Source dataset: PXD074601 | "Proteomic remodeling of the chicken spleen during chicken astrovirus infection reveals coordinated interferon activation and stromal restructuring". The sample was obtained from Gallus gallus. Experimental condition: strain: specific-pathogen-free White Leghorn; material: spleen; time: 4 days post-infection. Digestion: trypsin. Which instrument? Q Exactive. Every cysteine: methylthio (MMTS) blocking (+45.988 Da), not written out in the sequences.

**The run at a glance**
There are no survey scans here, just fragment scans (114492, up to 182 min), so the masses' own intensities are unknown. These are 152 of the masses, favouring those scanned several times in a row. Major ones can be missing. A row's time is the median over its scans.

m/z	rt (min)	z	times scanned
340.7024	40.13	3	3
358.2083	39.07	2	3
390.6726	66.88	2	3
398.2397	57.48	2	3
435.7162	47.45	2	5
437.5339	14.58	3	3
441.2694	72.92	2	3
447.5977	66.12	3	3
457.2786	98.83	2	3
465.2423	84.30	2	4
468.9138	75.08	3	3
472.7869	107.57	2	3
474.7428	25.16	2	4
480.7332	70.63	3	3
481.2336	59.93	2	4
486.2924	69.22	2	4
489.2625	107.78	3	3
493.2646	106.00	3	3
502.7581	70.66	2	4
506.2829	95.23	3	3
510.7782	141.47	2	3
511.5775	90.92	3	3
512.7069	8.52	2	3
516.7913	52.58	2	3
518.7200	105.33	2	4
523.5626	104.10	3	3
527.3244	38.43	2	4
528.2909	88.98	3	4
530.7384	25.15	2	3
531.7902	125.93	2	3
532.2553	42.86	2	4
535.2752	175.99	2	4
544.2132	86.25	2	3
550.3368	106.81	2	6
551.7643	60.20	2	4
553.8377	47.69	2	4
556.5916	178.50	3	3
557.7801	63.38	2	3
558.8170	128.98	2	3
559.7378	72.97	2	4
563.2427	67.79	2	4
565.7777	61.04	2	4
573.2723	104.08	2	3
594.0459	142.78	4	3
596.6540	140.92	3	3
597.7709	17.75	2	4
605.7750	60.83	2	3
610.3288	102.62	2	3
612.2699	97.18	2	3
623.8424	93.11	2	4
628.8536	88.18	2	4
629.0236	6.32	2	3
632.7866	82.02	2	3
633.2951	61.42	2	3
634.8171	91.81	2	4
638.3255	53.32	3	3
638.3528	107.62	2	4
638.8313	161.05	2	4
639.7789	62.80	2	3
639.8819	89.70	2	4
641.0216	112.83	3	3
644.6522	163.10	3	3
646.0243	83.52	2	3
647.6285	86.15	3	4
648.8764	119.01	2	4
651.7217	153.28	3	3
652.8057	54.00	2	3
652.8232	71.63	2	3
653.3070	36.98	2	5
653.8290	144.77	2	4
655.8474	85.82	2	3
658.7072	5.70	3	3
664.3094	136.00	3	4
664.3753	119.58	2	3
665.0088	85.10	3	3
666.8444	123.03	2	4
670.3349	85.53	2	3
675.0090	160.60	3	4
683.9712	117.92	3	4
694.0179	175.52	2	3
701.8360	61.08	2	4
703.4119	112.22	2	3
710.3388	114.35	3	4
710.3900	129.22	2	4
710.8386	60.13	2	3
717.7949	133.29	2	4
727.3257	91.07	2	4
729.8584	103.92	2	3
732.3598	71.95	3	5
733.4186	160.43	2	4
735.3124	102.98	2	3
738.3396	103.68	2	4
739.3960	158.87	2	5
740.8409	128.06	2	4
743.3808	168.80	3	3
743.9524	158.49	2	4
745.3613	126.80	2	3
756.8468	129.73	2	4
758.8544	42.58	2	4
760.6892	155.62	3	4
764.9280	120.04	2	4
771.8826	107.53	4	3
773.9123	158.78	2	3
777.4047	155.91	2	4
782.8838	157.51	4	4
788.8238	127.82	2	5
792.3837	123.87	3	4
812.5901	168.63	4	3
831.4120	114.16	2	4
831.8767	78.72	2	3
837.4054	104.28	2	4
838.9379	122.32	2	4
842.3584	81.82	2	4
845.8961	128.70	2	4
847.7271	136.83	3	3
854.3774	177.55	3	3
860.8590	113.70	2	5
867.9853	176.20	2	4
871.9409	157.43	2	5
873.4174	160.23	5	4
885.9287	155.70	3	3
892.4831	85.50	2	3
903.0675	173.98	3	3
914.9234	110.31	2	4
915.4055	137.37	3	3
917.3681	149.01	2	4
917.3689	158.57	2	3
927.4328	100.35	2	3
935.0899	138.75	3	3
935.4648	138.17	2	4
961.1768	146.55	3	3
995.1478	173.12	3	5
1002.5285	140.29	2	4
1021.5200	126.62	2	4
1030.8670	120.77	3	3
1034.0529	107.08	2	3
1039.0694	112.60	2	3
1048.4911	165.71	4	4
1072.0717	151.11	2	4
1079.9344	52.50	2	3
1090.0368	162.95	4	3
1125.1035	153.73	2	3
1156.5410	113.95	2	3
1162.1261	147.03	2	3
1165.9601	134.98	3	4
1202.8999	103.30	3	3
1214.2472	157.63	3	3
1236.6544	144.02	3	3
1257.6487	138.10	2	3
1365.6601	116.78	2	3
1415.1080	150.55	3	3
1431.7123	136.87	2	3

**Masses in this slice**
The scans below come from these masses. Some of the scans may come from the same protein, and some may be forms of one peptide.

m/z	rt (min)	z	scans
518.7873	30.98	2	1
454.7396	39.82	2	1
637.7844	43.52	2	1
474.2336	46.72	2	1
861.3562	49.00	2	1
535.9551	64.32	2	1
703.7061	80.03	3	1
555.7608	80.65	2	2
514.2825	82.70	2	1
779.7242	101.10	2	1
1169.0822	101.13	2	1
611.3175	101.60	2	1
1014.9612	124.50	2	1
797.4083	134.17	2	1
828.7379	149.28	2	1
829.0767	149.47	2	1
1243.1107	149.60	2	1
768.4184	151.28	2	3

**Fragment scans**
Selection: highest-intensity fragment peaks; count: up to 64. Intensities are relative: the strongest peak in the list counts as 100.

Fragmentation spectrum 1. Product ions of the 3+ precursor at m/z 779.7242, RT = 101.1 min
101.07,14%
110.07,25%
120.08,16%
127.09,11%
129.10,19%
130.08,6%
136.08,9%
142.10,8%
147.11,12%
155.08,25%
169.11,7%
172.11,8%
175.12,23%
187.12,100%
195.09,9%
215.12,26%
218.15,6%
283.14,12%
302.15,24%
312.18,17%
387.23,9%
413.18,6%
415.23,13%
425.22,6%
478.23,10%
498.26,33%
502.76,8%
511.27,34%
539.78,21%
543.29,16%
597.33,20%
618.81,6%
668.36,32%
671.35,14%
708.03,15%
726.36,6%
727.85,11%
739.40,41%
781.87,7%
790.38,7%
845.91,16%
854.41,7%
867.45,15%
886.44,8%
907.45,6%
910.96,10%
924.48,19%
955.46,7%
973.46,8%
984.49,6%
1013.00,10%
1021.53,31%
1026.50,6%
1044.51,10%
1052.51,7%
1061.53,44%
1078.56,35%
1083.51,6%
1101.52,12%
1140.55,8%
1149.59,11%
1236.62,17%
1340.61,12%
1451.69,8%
What each peak is:
- imm(Q), 101.07
- imm(H), 110.07
- imm(F), 120.08
- int. PG-28, 127.09
- int. PG, 155.08
- y1, 175.12
- int. PGQ, 283.14
- int. PGF, 302.15
- y2, 312.18
- int. PGFL, 415.23
- y3, 498.26
- y9-17^2, 502.76
- y9^2, 511.27
- y10^2, 539.78
- int. PGFLQ, 543.29
- y4, 597.33
- y12^2, 618.81
- y5, 668.36
- int. PGFLQQ, 671.35
- y20^3, 708.03
- y14^2, 726.36
- y6, 739.40
- y15-17^2, 781.87
- y15^2, 790.38
- y16-17^2, 845.91
- y16^2, 854.41
- y7, 867.45
- y8-17, 907.45
- y17^2, 910.96
- y8, 924.48
- b9-17, 955.46
- y18^2, 984.49
- y19^2, 1013.00
- y9, 1021.53
- y20-18^2, 1052.51
- y20^2, 1061.53
- y10, 1078.56
- b10-17, 1083.51
- y11, 1149.59
- y12, 1236.62
- y14, 1451.69
Putative peptide: DVPGFLQQSQSAGPGQAAVWHR picked at isotope +1
P(correct): 99%
Next best: -
Protein: 26S proteasome non-ATPase regulatory subunit 13 (PSMD13, P84169)

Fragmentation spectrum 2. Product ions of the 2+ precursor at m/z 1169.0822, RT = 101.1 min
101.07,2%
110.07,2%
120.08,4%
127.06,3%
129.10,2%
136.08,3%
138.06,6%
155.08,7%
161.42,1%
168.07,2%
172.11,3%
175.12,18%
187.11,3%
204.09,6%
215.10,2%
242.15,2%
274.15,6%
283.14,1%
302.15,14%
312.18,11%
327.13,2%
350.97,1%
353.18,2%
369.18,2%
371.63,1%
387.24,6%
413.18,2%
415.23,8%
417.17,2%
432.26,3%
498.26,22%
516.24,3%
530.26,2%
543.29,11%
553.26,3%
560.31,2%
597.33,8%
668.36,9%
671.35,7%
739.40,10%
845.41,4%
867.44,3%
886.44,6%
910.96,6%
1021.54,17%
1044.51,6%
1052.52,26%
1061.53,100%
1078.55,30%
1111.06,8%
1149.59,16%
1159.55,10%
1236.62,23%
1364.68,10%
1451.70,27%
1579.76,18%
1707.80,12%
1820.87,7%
What each peak is:
- imm(Q), 101.07
- imm(H), 110.07
- imm(F), 120.08
- int. PG, 155.08
- y1, 175.12
- a2, 187.11
- b2, 215.10
- int. LQ, 242.15
- int. PGQ, 283.14
- int. PGF, 302.15
- y2, 312.18
- b4, 369.18
- int. PGFL, 415.23
- y3, 498.26
- b5, 516.24
- int. PGFLQ, 543.29
- y4, 597.33
- y5, 668.36
- int. PGFLQQ, 671.35
- y6, 739.40
- y16-18^2, 845.41
- y7, 867.44
- y17^2, 910.96
- y9, 1021.54
- y20-18^2, 1052.52
- y20^2, 1061.53
- y10, 1078.55
- y21^2, 1111.06
- y11, 1149.59
- y12, 1236.62
- y13, 1364.68
- y14, 1451.70
- y15, 1579.76
- y16, 1707.80
- b19-18, 1820.87
Putative peptide: DVPGFLQQSQSAGPGQAAVWHR picked at isotope +1
P(correct): 99%
Next best: -
Protein: 26S proteasome non-ATPase regulatory subunit 13 (PSMD13, P84169)

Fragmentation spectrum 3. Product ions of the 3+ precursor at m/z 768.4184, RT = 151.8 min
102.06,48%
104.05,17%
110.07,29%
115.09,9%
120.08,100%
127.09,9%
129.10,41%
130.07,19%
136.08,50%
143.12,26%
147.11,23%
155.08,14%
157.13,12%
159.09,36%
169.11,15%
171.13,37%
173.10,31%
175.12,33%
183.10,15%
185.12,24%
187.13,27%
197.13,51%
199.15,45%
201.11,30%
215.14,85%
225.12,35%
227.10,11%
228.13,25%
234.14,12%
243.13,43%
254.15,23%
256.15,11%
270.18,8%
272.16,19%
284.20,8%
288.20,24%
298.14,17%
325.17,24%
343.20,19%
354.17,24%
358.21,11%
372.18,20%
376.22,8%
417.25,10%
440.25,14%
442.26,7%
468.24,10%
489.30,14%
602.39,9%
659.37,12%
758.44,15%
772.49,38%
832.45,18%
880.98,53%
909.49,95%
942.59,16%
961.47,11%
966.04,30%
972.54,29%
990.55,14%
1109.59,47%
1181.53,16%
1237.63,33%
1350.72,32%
What each peak is:
- a1, 102.06
- imm(H), 110.07
- int. GP-28, 127.09
- int. GP, 155.08
- y1, 175.12
- a2, 215.14
- b2-18, 225.12
- b2, 243.13
- y2, 288.20
- int. PAE, 298.14
- b3-18, 354.17
- b3, 372.18
- y3, 417.25
- y5, 659.37
- y6, 758.44
- y14^2, 832.45
- y15^2, 880.98
- y16^2, 909.49
- y17^2, 966.04
- y8, 972.54
- y9, 1109.59
- y10, 1237.63
- y11, 1350.72
Putative peptide: ELELGPAELLQHDVVLEELR picked at isotope +1
P(correct): 99%
Next best: -
Protein: Tubulin-specific chaperone C (TBCC, A0A8V0Z6M9)

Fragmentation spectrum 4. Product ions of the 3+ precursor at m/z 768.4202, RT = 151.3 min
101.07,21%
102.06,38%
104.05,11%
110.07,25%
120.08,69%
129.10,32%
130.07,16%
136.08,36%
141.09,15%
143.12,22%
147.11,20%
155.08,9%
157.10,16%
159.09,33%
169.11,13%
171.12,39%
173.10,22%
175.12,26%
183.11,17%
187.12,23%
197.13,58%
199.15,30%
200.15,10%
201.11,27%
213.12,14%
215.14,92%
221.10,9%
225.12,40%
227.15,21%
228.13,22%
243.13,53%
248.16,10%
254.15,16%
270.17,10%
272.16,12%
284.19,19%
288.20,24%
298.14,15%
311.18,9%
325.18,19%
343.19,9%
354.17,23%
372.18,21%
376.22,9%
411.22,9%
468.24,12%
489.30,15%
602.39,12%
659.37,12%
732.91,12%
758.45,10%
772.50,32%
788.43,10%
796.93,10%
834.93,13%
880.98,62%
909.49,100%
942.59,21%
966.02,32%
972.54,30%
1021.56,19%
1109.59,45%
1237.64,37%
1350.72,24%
What each peak is:
- imm(Q), 101.07
- a1, 102.06
- imm(H), 110.07
- int. GP, 155.08
- y1, 175.12
- a2, 215.14
- b2-18, 225.12
- b2, 243.13
- y2, 288.20
- int. PAE, 298.14
- b3-18, 354.17
- b3, 372.18
- int. PAEL, 411.22
- y5, 659.37
- y6, 758.45
- y13-17^2, 788.43
- y13^2, 796.93
- y15^2, 880.98
- y16^2, 909.49
- y17^2, 966.02
- y8, 972.54
- y18-18^2, 1021.56
- y9, 1109.59
- y10, 1237.64
- y11, 1350.72
Putative peptide: ELELGPAELLQHDVVLEELR picked at isotope +1
P(correct): 90%
Next best: -
Protein: Tubulin-specific chaperone C (TBCC, A0A8V0Z6M9)

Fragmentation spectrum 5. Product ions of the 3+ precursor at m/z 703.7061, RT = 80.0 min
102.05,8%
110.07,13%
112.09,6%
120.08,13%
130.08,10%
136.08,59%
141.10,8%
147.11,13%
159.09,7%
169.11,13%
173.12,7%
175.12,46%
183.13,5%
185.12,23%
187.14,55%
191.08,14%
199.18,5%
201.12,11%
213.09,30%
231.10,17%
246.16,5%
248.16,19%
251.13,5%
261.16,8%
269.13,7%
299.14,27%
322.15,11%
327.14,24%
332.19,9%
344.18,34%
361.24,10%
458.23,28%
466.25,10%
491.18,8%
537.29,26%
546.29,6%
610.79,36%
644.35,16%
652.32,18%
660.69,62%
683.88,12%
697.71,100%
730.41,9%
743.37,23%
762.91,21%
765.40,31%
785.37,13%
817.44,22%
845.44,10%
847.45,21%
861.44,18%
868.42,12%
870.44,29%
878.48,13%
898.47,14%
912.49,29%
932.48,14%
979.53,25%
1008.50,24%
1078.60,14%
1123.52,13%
What each peak is:
- a1, 102.05
- imm(R-17), 112.09
- y1, 175.12
- y2, 246.16
- b2-17, 269.13
- y19^3, 660.69
- b13^2, 683.88
- prec-18^3, 697.71
- y7, 743.37
- y15^2, 762.91
- b16^2, 861.44
- b8, 898.47
- y18^2, 912.49
- b18^2, 932.48
Putative peptide: EREAVEALLAAGRPEEAAAR
P(correct): 90%
Next best: -
Protein: Tubulin-specific chaperone C (TBCC, A0A8V0Z6M9)
Further peaks fit a co-eluting peptide: LAPDYDALDVANK/2 at m/z 702.85, with y1 147.11, y2 261.16, y5 546.29, y7 730.41, y8 845.44, y9 1008.50, y10 1123.52

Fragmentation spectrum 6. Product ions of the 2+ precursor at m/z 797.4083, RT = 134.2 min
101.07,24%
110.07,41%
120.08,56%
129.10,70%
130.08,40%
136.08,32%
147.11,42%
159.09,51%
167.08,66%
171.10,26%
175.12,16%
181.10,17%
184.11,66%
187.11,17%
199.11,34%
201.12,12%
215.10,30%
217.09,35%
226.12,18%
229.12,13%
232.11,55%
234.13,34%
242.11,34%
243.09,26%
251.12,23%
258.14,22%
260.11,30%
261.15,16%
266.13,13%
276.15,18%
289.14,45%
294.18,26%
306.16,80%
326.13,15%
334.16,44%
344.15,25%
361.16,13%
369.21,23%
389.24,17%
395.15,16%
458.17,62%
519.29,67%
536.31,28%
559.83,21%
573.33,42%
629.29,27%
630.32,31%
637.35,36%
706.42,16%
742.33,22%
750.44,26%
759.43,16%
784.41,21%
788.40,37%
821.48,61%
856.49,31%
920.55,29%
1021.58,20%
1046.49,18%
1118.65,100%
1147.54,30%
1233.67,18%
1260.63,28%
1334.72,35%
What each peak is:
- imm(F), 120.08
- y1, 147.11
- a2, 232.11
- y2-18, 258.14
- b2, 260.11
- y2, 276.15
- b3, 361.16
- y3, 389.24
- b4-18, 458.17
- y4, 536.31
- y10^2, 559.83
- y5, 637.35
- y6, 750.44
- prec-18^2, 788.40
- y7, 821.48
- y8, 920.55
- y9, 1021.58
- y10, 1118.65
- y11, 1233.67
- y12, 1334.72
Putative peptide: QMTDPTVALTFLEK
P(correct): 90%
Next best: -
Protein: 26S proteasome non-ATPase regulatory subunit 13 (PSMD13, P84169)
Further peaks fit a co-eluting peptide: WFLTCLHQPQFK/2 at m/z 797.38, with y2 294.18, b2 334.16, y4 519.29, y6 784.41, y8 1046.49, y9 1147.54, y10 1260.63

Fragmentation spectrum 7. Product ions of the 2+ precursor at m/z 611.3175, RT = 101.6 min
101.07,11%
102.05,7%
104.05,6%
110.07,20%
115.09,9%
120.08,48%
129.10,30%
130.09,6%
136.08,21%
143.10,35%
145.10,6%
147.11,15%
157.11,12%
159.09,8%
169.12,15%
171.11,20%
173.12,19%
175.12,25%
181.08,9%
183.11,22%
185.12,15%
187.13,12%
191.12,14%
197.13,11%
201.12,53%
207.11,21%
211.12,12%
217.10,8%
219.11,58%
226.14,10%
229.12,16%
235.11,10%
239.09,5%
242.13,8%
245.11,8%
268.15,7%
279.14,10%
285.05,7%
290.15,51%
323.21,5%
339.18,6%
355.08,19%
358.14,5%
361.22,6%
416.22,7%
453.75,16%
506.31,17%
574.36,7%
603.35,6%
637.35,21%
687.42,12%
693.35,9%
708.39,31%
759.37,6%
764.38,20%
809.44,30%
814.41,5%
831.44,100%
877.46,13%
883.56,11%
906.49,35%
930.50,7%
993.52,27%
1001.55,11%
What each peak is:
- a1, 102.05
- imm(M), 104.05
- imm(F), 120.08
- y1-18, 157.11
- y1, 175.12
- a2, 201.12
- b2, 229.12
- y8^2, 453.75
- y4, 506.31
- y5, 637.35
- y6, 708.39
- y7, 809.44
- y8, 906.49
- y9, 993.52
Putative peptide: EVSPTAMAIFR
P(correct): 99%
Next best: -
Protein: Extracellular fatty acid-binding protein (EXFABP, A0A1D5NW85)
Further peaks fit a co-eluting peptide: FAAVPMEVSLR/2 at m/z 610.33, with b2 219.11, b3 290.15, y5 603.35, y7 831.44, y9 1001.55

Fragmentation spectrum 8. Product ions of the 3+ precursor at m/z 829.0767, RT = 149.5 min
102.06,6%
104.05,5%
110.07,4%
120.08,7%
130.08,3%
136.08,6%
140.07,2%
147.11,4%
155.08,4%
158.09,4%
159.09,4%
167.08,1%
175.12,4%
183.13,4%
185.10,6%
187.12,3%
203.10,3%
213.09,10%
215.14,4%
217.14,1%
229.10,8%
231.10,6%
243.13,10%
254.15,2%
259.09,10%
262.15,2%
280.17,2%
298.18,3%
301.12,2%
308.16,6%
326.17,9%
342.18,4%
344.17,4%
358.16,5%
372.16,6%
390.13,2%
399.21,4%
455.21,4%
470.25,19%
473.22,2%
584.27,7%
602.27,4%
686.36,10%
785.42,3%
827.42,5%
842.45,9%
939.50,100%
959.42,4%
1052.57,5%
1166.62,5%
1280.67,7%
What each peak is:
- a1, 102.06
- imm(M), 104.05
- imm(H), 110.07
- int. PG, 155.08
- y1-17, 158.09
- y1, 175.12
- a2, 203.10
- b2-18, 213.09
- int. TI, 215.14
- b2, 231.10
- int. IE, 243.13
- int. PGV, 254.15
- int. EE, 259.09
- y2, 262.15
- b3-18, 326.17
- int. LNN, 342.18
- int. EEV, 358.16
- int. EEM, 390.13
- y3, 399.21
- b4-18, 455.21
- y9^2, 470.25
- b4, 473.22
- b5, 602.27
- y6, 686.36
- y7, 785.42
- y15^2, 827.42
- y8, 842.45
- y9, 939.50
- b8, 959.42
- y10, 1052.57
- y11, 1166.62
- y12, 1280.67
Putative peptide: ETIEEVEEMLNNLPGVTSVHSR picked at isotope +2
P(correct): 99%
Next best: -
Protein: 26S proteasome non-ATPase regulatory subunit 13 (PSMD13, P84169)

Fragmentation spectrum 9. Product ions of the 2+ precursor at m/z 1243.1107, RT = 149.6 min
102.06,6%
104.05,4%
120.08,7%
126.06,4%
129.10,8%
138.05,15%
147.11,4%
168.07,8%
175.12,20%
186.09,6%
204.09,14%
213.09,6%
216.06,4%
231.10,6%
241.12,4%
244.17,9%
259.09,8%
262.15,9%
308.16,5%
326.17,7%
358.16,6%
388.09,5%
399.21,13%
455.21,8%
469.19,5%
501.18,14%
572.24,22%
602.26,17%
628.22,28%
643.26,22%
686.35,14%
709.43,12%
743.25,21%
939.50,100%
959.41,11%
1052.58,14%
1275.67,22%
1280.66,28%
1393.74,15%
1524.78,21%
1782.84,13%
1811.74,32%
What each peak is:
- a1, 102.06
- imm(M), 104.05
- y1, 175.12
- b2-18, 213.09
- b2, 231.10
- int. EE, 259.09
- y2, 262.15
- b3-18, 326.17
- int. EEV, 358.16
- y3, 399.21
- b4-18, 455.21
- b5, 602.26
- y6, 686.35
- y9, 939.50
- b8, 959.41
- y10, 1052.58
- y12, 1280.66
- y13, 1393.74
- y14, 1524.78
Putative peptide: ETIEEVEEMLNNLPGVTSVHSR picked at isotope +2
P(correct): 99%
Next best: -
Protein: 26S proteasome non-ATPase regulatory subunit 13 (PSMD13, P84169)

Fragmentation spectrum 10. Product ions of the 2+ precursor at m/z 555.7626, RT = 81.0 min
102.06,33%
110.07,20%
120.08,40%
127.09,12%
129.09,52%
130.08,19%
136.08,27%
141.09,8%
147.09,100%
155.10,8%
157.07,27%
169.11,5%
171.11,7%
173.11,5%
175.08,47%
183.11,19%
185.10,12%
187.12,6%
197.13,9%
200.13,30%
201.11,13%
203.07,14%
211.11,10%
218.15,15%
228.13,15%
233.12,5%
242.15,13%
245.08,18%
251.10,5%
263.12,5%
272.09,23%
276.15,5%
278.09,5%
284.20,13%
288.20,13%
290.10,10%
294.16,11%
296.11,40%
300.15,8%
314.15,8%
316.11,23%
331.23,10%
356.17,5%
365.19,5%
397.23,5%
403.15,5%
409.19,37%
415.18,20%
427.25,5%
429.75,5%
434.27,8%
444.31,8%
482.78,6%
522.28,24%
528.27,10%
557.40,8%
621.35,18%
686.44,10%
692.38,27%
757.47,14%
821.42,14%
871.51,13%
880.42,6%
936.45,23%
What each peak is:
- imm(E), 102.06
- b3, 290.10
- y2, 296.11
- y3, 409.19
- y4, 522.28
- y5, 621.35
- y6, 692.38
- y7, 821.42
- y8, 936.45
Putative peptide: SSDEAVILCK
P(correct): 99%
Next best: -
Protein: 26S proteasome non-ATPase regulatory subunit 13 (PSMD13, P84169)

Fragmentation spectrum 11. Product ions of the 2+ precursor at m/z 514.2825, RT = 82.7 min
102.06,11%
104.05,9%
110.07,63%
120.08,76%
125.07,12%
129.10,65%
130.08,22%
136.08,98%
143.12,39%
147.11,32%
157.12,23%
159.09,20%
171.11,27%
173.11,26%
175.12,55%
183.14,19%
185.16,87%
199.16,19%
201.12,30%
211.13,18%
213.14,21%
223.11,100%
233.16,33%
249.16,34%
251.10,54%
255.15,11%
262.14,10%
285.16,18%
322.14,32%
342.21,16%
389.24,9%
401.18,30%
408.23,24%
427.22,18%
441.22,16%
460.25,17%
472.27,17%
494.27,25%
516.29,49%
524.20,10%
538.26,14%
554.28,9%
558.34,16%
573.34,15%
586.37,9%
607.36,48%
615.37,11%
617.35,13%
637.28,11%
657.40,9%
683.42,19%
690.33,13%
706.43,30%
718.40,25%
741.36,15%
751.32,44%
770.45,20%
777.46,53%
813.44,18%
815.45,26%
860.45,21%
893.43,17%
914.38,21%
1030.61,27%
What each peak is:
- imm(F), 120.08
- imm(Y), 136.08
- y1, 175.12
- a2, 223.11
- b2, 251.10
- b3, 322.14
- y7^2, 389.24
- y4, 494.27
- y5, 607.36
- y6, 706.43
- y7, 777.46
Putative peptide: SYAVIFATR
P(correct): 99%
Next best: -
Protein: Extracellular fatty acid-binding protein (EXFABP, A0A1D5NW85)

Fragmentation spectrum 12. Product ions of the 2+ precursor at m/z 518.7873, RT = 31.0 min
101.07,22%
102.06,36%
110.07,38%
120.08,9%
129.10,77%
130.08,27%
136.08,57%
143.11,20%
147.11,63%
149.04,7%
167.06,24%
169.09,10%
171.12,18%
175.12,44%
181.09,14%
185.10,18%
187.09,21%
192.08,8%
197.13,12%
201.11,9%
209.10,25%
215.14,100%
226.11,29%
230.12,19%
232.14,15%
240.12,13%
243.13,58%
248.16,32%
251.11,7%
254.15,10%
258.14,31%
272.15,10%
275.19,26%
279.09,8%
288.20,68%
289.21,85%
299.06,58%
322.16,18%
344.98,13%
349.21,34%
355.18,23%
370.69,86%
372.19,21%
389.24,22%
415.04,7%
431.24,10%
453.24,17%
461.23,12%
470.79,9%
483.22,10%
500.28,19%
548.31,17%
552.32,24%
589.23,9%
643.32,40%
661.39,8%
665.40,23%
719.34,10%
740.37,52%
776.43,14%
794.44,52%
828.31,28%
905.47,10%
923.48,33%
What each peak is:
- imm(E), 102.06
- imm(Y), 136.08
- y1, 147.11
- a2, 215.14
- b2, 243.13
- y7-18^2, 453.24
- y4, 552.32
- y5, 665.40
- y6-18, 776.43
- y6, 794.44
- y7-18, 905.47
- y7, 923.48
Putative peptide: LEELYNKK
P(correct): 98%
Next best: -
Protein: 26S proteasome non-ATPase regulatory subunit 13 (PSMD13, P84169)

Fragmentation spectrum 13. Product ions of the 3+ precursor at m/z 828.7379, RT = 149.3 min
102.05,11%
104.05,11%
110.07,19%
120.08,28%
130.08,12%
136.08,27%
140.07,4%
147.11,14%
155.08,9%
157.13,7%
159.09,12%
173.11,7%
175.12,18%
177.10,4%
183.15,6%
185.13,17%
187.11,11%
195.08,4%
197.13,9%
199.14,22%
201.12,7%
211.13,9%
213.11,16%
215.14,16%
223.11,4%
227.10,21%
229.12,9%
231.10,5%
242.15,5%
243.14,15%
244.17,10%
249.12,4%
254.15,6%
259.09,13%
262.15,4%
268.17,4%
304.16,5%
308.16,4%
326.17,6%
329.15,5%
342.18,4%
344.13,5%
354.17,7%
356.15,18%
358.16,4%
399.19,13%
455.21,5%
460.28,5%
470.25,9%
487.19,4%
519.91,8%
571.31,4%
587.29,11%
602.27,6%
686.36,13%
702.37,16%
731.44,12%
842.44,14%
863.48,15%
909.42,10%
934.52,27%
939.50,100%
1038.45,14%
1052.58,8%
What each peak is:
- a1, 102.05
- imm(M), 104.05
- imm(H), 110.07
- y1, 175.12
- b2, 231.10
- int. PGV, 254.15
- y2, 262.15
- int. LPG, 268.17
- b3-18, 326.17
- int. EEV, 358.16
- b4-18, 455.21
- y9^2, 470.25
- b5, 602.27
- y6, 686.36
- y8, 842.44
- y9, 939.50
- y10, 1052.58
Putative peptide: ETIEEVEEMLN(+0.98)NLPGVTSVHSR
P(correct): 35%
Next best: ETIEEVEEMLNN(+0.98)LPGVTSVHSR (confidence 30%); ETIEEVEEMLNNLPGVTSVHSR picked at isotope +1 (confidence 25%)
Protein: 26S proteasome non-ATPase regulatory subunit 13 (PSMD13, P84169)

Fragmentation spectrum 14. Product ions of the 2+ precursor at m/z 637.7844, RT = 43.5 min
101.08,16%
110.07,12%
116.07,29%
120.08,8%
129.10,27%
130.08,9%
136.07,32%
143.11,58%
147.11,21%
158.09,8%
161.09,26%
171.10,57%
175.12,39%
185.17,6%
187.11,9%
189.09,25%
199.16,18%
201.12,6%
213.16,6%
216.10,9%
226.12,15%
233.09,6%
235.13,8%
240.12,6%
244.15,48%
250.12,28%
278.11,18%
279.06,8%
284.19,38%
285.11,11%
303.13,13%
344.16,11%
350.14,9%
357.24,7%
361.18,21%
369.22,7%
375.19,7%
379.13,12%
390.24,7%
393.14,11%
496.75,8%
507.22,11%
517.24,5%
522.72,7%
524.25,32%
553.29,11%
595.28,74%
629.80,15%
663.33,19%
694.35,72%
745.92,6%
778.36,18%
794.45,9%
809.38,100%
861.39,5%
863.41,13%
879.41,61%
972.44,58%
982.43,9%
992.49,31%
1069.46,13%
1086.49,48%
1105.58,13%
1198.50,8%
What each peak is:
- imm(Y), 136.07
- y1-17, 158.09
- a2, 161.09
- y1, 175.12
- b2, 189.09
- int. TN, 216.10
- b3, 303.13
- y3-17, 344.16
- int. YGE, 350.14
- y3, 361.18
- int. NYD, 393.14
- y4-17, 507.22
- y4, 524.25
- y5, 595.28
- y6, 694.35
- y7, 809.38
- y8, 972.44
- y9-17, 1069.46
- y9, 1086.49
Putative peptide: STNYDVAYGER
P(correct): 99%
Next best: -
Protein: Collagen alpha-1(VI) chain (COL6A1, P20785)

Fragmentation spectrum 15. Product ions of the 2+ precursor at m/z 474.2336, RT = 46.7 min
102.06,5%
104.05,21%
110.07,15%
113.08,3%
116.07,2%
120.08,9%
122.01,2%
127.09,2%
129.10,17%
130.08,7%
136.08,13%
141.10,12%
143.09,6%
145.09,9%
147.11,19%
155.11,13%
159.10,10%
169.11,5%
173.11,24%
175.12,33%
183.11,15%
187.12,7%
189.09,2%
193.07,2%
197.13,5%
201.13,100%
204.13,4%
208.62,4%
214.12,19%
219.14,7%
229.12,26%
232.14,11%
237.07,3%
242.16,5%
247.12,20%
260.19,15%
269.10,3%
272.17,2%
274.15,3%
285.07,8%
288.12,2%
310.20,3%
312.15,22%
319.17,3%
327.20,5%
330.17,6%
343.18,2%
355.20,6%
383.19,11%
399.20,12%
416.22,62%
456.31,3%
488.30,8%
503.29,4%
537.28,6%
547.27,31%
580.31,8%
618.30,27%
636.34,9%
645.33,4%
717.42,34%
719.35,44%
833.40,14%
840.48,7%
What each peak is:
- imm(M), 104.05
- y1, 175.12
- a2, 201.13
- y4^2, 208.62
- b2, 229.12
- y2, 232.14
- b3-18, 312.15
- y3, 319.17
- b3, 330.17
- b4-18, 383.19
- y4-17, 399.20
- y4, 416.22
- y5, 547.27
- y6, 618.30
- y7, 719.35
Putative peptide: DLTAMPSGR
P(correct): 99%
Next best: -
Protein: Collagen alpha-1(VI) chain (COL6A1, P20785)

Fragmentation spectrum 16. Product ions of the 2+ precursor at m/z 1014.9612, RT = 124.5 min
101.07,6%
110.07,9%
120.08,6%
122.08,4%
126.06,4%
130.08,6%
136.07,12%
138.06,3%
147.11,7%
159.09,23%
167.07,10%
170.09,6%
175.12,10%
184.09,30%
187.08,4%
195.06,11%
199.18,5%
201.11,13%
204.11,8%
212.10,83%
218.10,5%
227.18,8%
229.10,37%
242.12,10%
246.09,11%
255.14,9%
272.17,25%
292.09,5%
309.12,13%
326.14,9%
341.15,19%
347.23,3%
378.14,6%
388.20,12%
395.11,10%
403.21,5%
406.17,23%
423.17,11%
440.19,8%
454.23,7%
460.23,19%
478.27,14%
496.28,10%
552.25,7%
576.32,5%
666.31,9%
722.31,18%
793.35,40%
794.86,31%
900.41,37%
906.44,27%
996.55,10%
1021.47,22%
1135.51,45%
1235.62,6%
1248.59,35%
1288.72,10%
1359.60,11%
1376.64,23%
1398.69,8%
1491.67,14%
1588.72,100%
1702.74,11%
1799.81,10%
What each peak is:
- imm(Q), 101.07
- y1, 175.12
- b2, 229.10
- y2-17, 255.14
- y2, 272.17
- b3-17, 309.12
- b3, 326.14
- int. PDQ, 341.15
- y3, 403.21
- b4-17, 423.17
- b4, 440.19
- int. PDQL, 454.23
- y4, 460.23
- y6, 722.31
- y7, 793.35
- y14^2, 794.86
- y16^2, 900.41
- y8, 906.44
- y9, 1021.47
- y10, 1135.51
- y11, 1248.59
- y12-17, 1359.60
- y12, 1376.64
- y13, 1491.67
- y14, 1588.72
- y15, 1702.74
- y16, 1799.81
Putative peptide: NNPNPDQLNDIACLGMPR picked at isotope +1
P(correct): 99%
Next best: -
Protein: Collagen alpha-1(VI) chain (COL6A1, P20785)

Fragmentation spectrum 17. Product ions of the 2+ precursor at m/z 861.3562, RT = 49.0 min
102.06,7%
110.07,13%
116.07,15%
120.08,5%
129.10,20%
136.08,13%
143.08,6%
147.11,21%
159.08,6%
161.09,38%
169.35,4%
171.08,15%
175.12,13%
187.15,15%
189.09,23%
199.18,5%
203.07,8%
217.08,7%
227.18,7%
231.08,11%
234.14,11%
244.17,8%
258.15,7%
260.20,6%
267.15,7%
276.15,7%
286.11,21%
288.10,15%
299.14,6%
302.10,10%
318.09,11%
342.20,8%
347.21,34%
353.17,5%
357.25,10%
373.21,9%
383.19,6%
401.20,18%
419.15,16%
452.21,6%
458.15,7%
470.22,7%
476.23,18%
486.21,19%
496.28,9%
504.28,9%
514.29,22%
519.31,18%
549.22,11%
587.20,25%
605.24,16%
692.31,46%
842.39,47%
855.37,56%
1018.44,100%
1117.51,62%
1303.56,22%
What each peak is:
- imm(E), 102.06
- y1-18, 129.10
- imm(Y), 136.08
- y1, 147.11
- a2, 161.09
- b2-18, 171.08
- b2, 189.09
- int. SD, 203.07
- int. SE, 217.08
- y2-18, 258.15
- y2, 276.15
- int. DGE, 302.10
- int. SDD, 318.09
- b4, 419.15
- b5-18, 458.15
- y4, 476.23
- b6-18, 587.20
- y6, 692.31
- y7, 855.37
- y8, 1018.44
- y9, 1117.51
- y11, 1303.56
Putative peptide: TSDDGEVYYSEEAEK
P(correct): 99%
Next best: -
Protein: Extracellular fatty acid-binding protein (EXFABP, A0A1D5NW85)

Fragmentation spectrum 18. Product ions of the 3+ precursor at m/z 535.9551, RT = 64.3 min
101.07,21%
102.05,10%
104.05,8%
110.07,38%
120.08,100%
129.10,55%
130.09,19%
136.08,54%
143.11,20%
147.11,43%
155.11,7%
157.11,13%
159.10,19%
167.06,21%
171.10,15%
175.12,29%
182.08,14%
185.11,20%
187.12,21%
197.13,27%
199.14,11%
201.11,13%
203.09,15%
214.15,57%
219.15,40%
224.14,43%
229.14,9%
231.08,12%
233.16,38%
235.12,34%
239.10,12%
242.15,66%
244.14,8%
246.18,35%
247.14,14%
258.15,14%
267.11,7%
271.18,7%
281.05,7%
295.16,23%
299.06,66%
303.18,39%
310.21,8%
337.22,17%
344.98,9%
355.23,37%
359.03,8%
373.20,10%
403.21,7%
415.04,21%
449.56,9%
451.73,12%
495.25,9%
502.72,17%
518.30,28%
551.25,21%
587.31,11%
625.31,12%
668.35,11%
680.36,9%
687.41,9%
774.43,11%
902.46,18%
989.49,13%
What each peak is:
- imm(H), 110.07
- imm(F), 120.08
- y1, 175.12
- a2, 219.15
- int. SVA, 258.15
- y2, 303.18
- y6^2, 403.21
- y7^2, 451.73
- y8^2, 495.25
- y10^2, 587.31
- y5, 668.35
- y12^2, 680.36
- y7, 902.46
- y8, 989.49
Putative peptide: VFSVAISPHHLDQR
P(correct): 99%
Next best: -
Protein: Collagen alpha-1(VI) chain (COL6A1, P20785)

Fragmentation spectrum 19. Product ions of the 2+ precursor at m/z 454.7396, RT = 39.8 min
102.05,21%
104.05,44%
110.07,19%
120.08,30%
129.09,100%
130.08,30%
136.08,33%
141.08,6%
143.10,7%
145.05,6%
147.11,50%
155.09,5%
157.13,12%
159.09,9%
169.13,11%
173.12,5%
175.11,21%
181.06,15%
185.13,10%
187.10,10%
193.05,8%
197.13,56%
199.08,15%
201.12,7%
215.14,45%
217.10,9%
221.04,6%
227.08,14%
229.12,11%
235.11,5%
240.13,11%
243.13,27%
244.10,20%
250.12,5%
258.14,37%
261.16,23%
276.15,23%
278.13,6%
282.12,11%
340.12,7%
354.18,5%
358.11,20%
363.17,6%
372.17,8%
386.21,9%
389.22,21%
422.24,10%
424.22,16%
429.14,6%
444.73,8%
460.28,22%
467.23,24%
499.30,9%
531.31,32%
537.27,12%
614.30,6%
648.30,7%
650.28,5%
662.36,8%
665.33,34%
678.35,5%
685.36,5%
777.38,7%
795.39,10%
Relative to scan 12, the neutral mass is about 128.10 Da lighter. Shared peaks include that scan's b2 and y1. Moved by the same mass: that scan's y4 to 424.22 (y3 here), y7 to 795.39 (y6 here).
What each peak is:
- imm(E), 102.05
- y1-17, 130.08
- imm(Y), 136.08
- y1, 147.11
- a2, 215.14
- b2, 243.13
- y2, 261.16
- b3, 372.17
- y3, 424.22
- y6-18, 777.38
- y6, 795.39
Putative peptide: LEELYNK
P(correct): 98%
Next best: -
Protein: 26S proteasome non-ATPase regulatory subunit 13 (PSMD13, P84169)

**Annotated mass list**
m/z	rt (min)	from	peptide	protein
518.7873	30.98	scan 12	LEELYNKK	PSMD13
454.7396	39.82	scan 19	LEELYNK	PSMD13
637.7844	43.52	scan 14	STNYDVAYGER	COL6A1
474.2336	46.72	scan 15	DLTAMPSGR	COL6A1
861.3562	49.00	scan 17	TSDDGEVYYSEEAEK	EXFABP
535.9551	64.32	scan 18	VFSVAISPHHLDQR	COL6A1
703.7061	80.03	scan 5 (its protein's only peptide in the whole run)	EREAVEALLAAGRPEEAAAR	TBCC (rests on one peptide)
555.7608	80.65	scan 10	SSDEAVILCK	PSMD13
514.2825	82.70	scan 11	SYAVIFATR	EXFABP
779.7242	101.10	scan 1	DVPGFLQQSQSAGPGQAAVWHR picked at isotope +1	PSMD13
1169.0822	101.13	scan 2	DVPGFLQQSQSAGPGQAAVWHR picked at isotope +1	PSMD13
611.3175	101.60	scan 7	EVSPTAMAIFR	EXFABP
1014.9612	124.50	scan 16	NNPNPDQLNDIACLGMPR picked at isotope +1	COL6A1
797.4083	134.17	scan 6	QMTDPTVALTFLEK	PSMD13
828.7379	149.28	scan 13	ETIEEVEEMLN(+0.98)NLPGVTSVHSR (uncertain)	PSMD13
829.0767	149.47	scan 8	ETIEEVEEMLNNLPGVTSVHSR picked at isotope +2	PSMD13
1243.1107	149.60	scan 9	ETIEEVEEMLNNLPGVTSVHSR picked at isotope +2	PSMD13
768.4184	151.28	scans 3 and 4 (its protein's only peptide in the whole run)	ELELGPAELLQHDVVLEELR picked at isotope +1	TBCC (rests on one peptide)

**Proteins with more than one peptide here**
- Scans 1, 2, 6, 8, 9, 10, 12, 13 and 19: 6 peptides of 26S proteasome non-ATPase regulatory subunit 13 (PSMD13, P84169). These scans cover residues 3-32, 86-99, 106-115 and 133-154 of its 376 residues.
- Scans 3, 4 and 5: 2 peptides of Tubulin-specific chaperone C (TBCC, A0A8V0Z6M9). These scans cover residues 72-91 and 189-208 of its 342 residues.
- Scans 7, 11 and 17: 3 peptides of Extracellular fatty acid-binding protein (EXFABP, A0A1D5NW85). These scans cover residues 90-104, 115-123 and 141-151 of its 178 residues.
- Scans 14, 15, 16 and 18: 4 peptides of Collagen alpha-1(VI) chain (COL6A1, P20785). These scans cover residues 102-110, 186-199, 760-777 and 982-992 of its 1019 residues.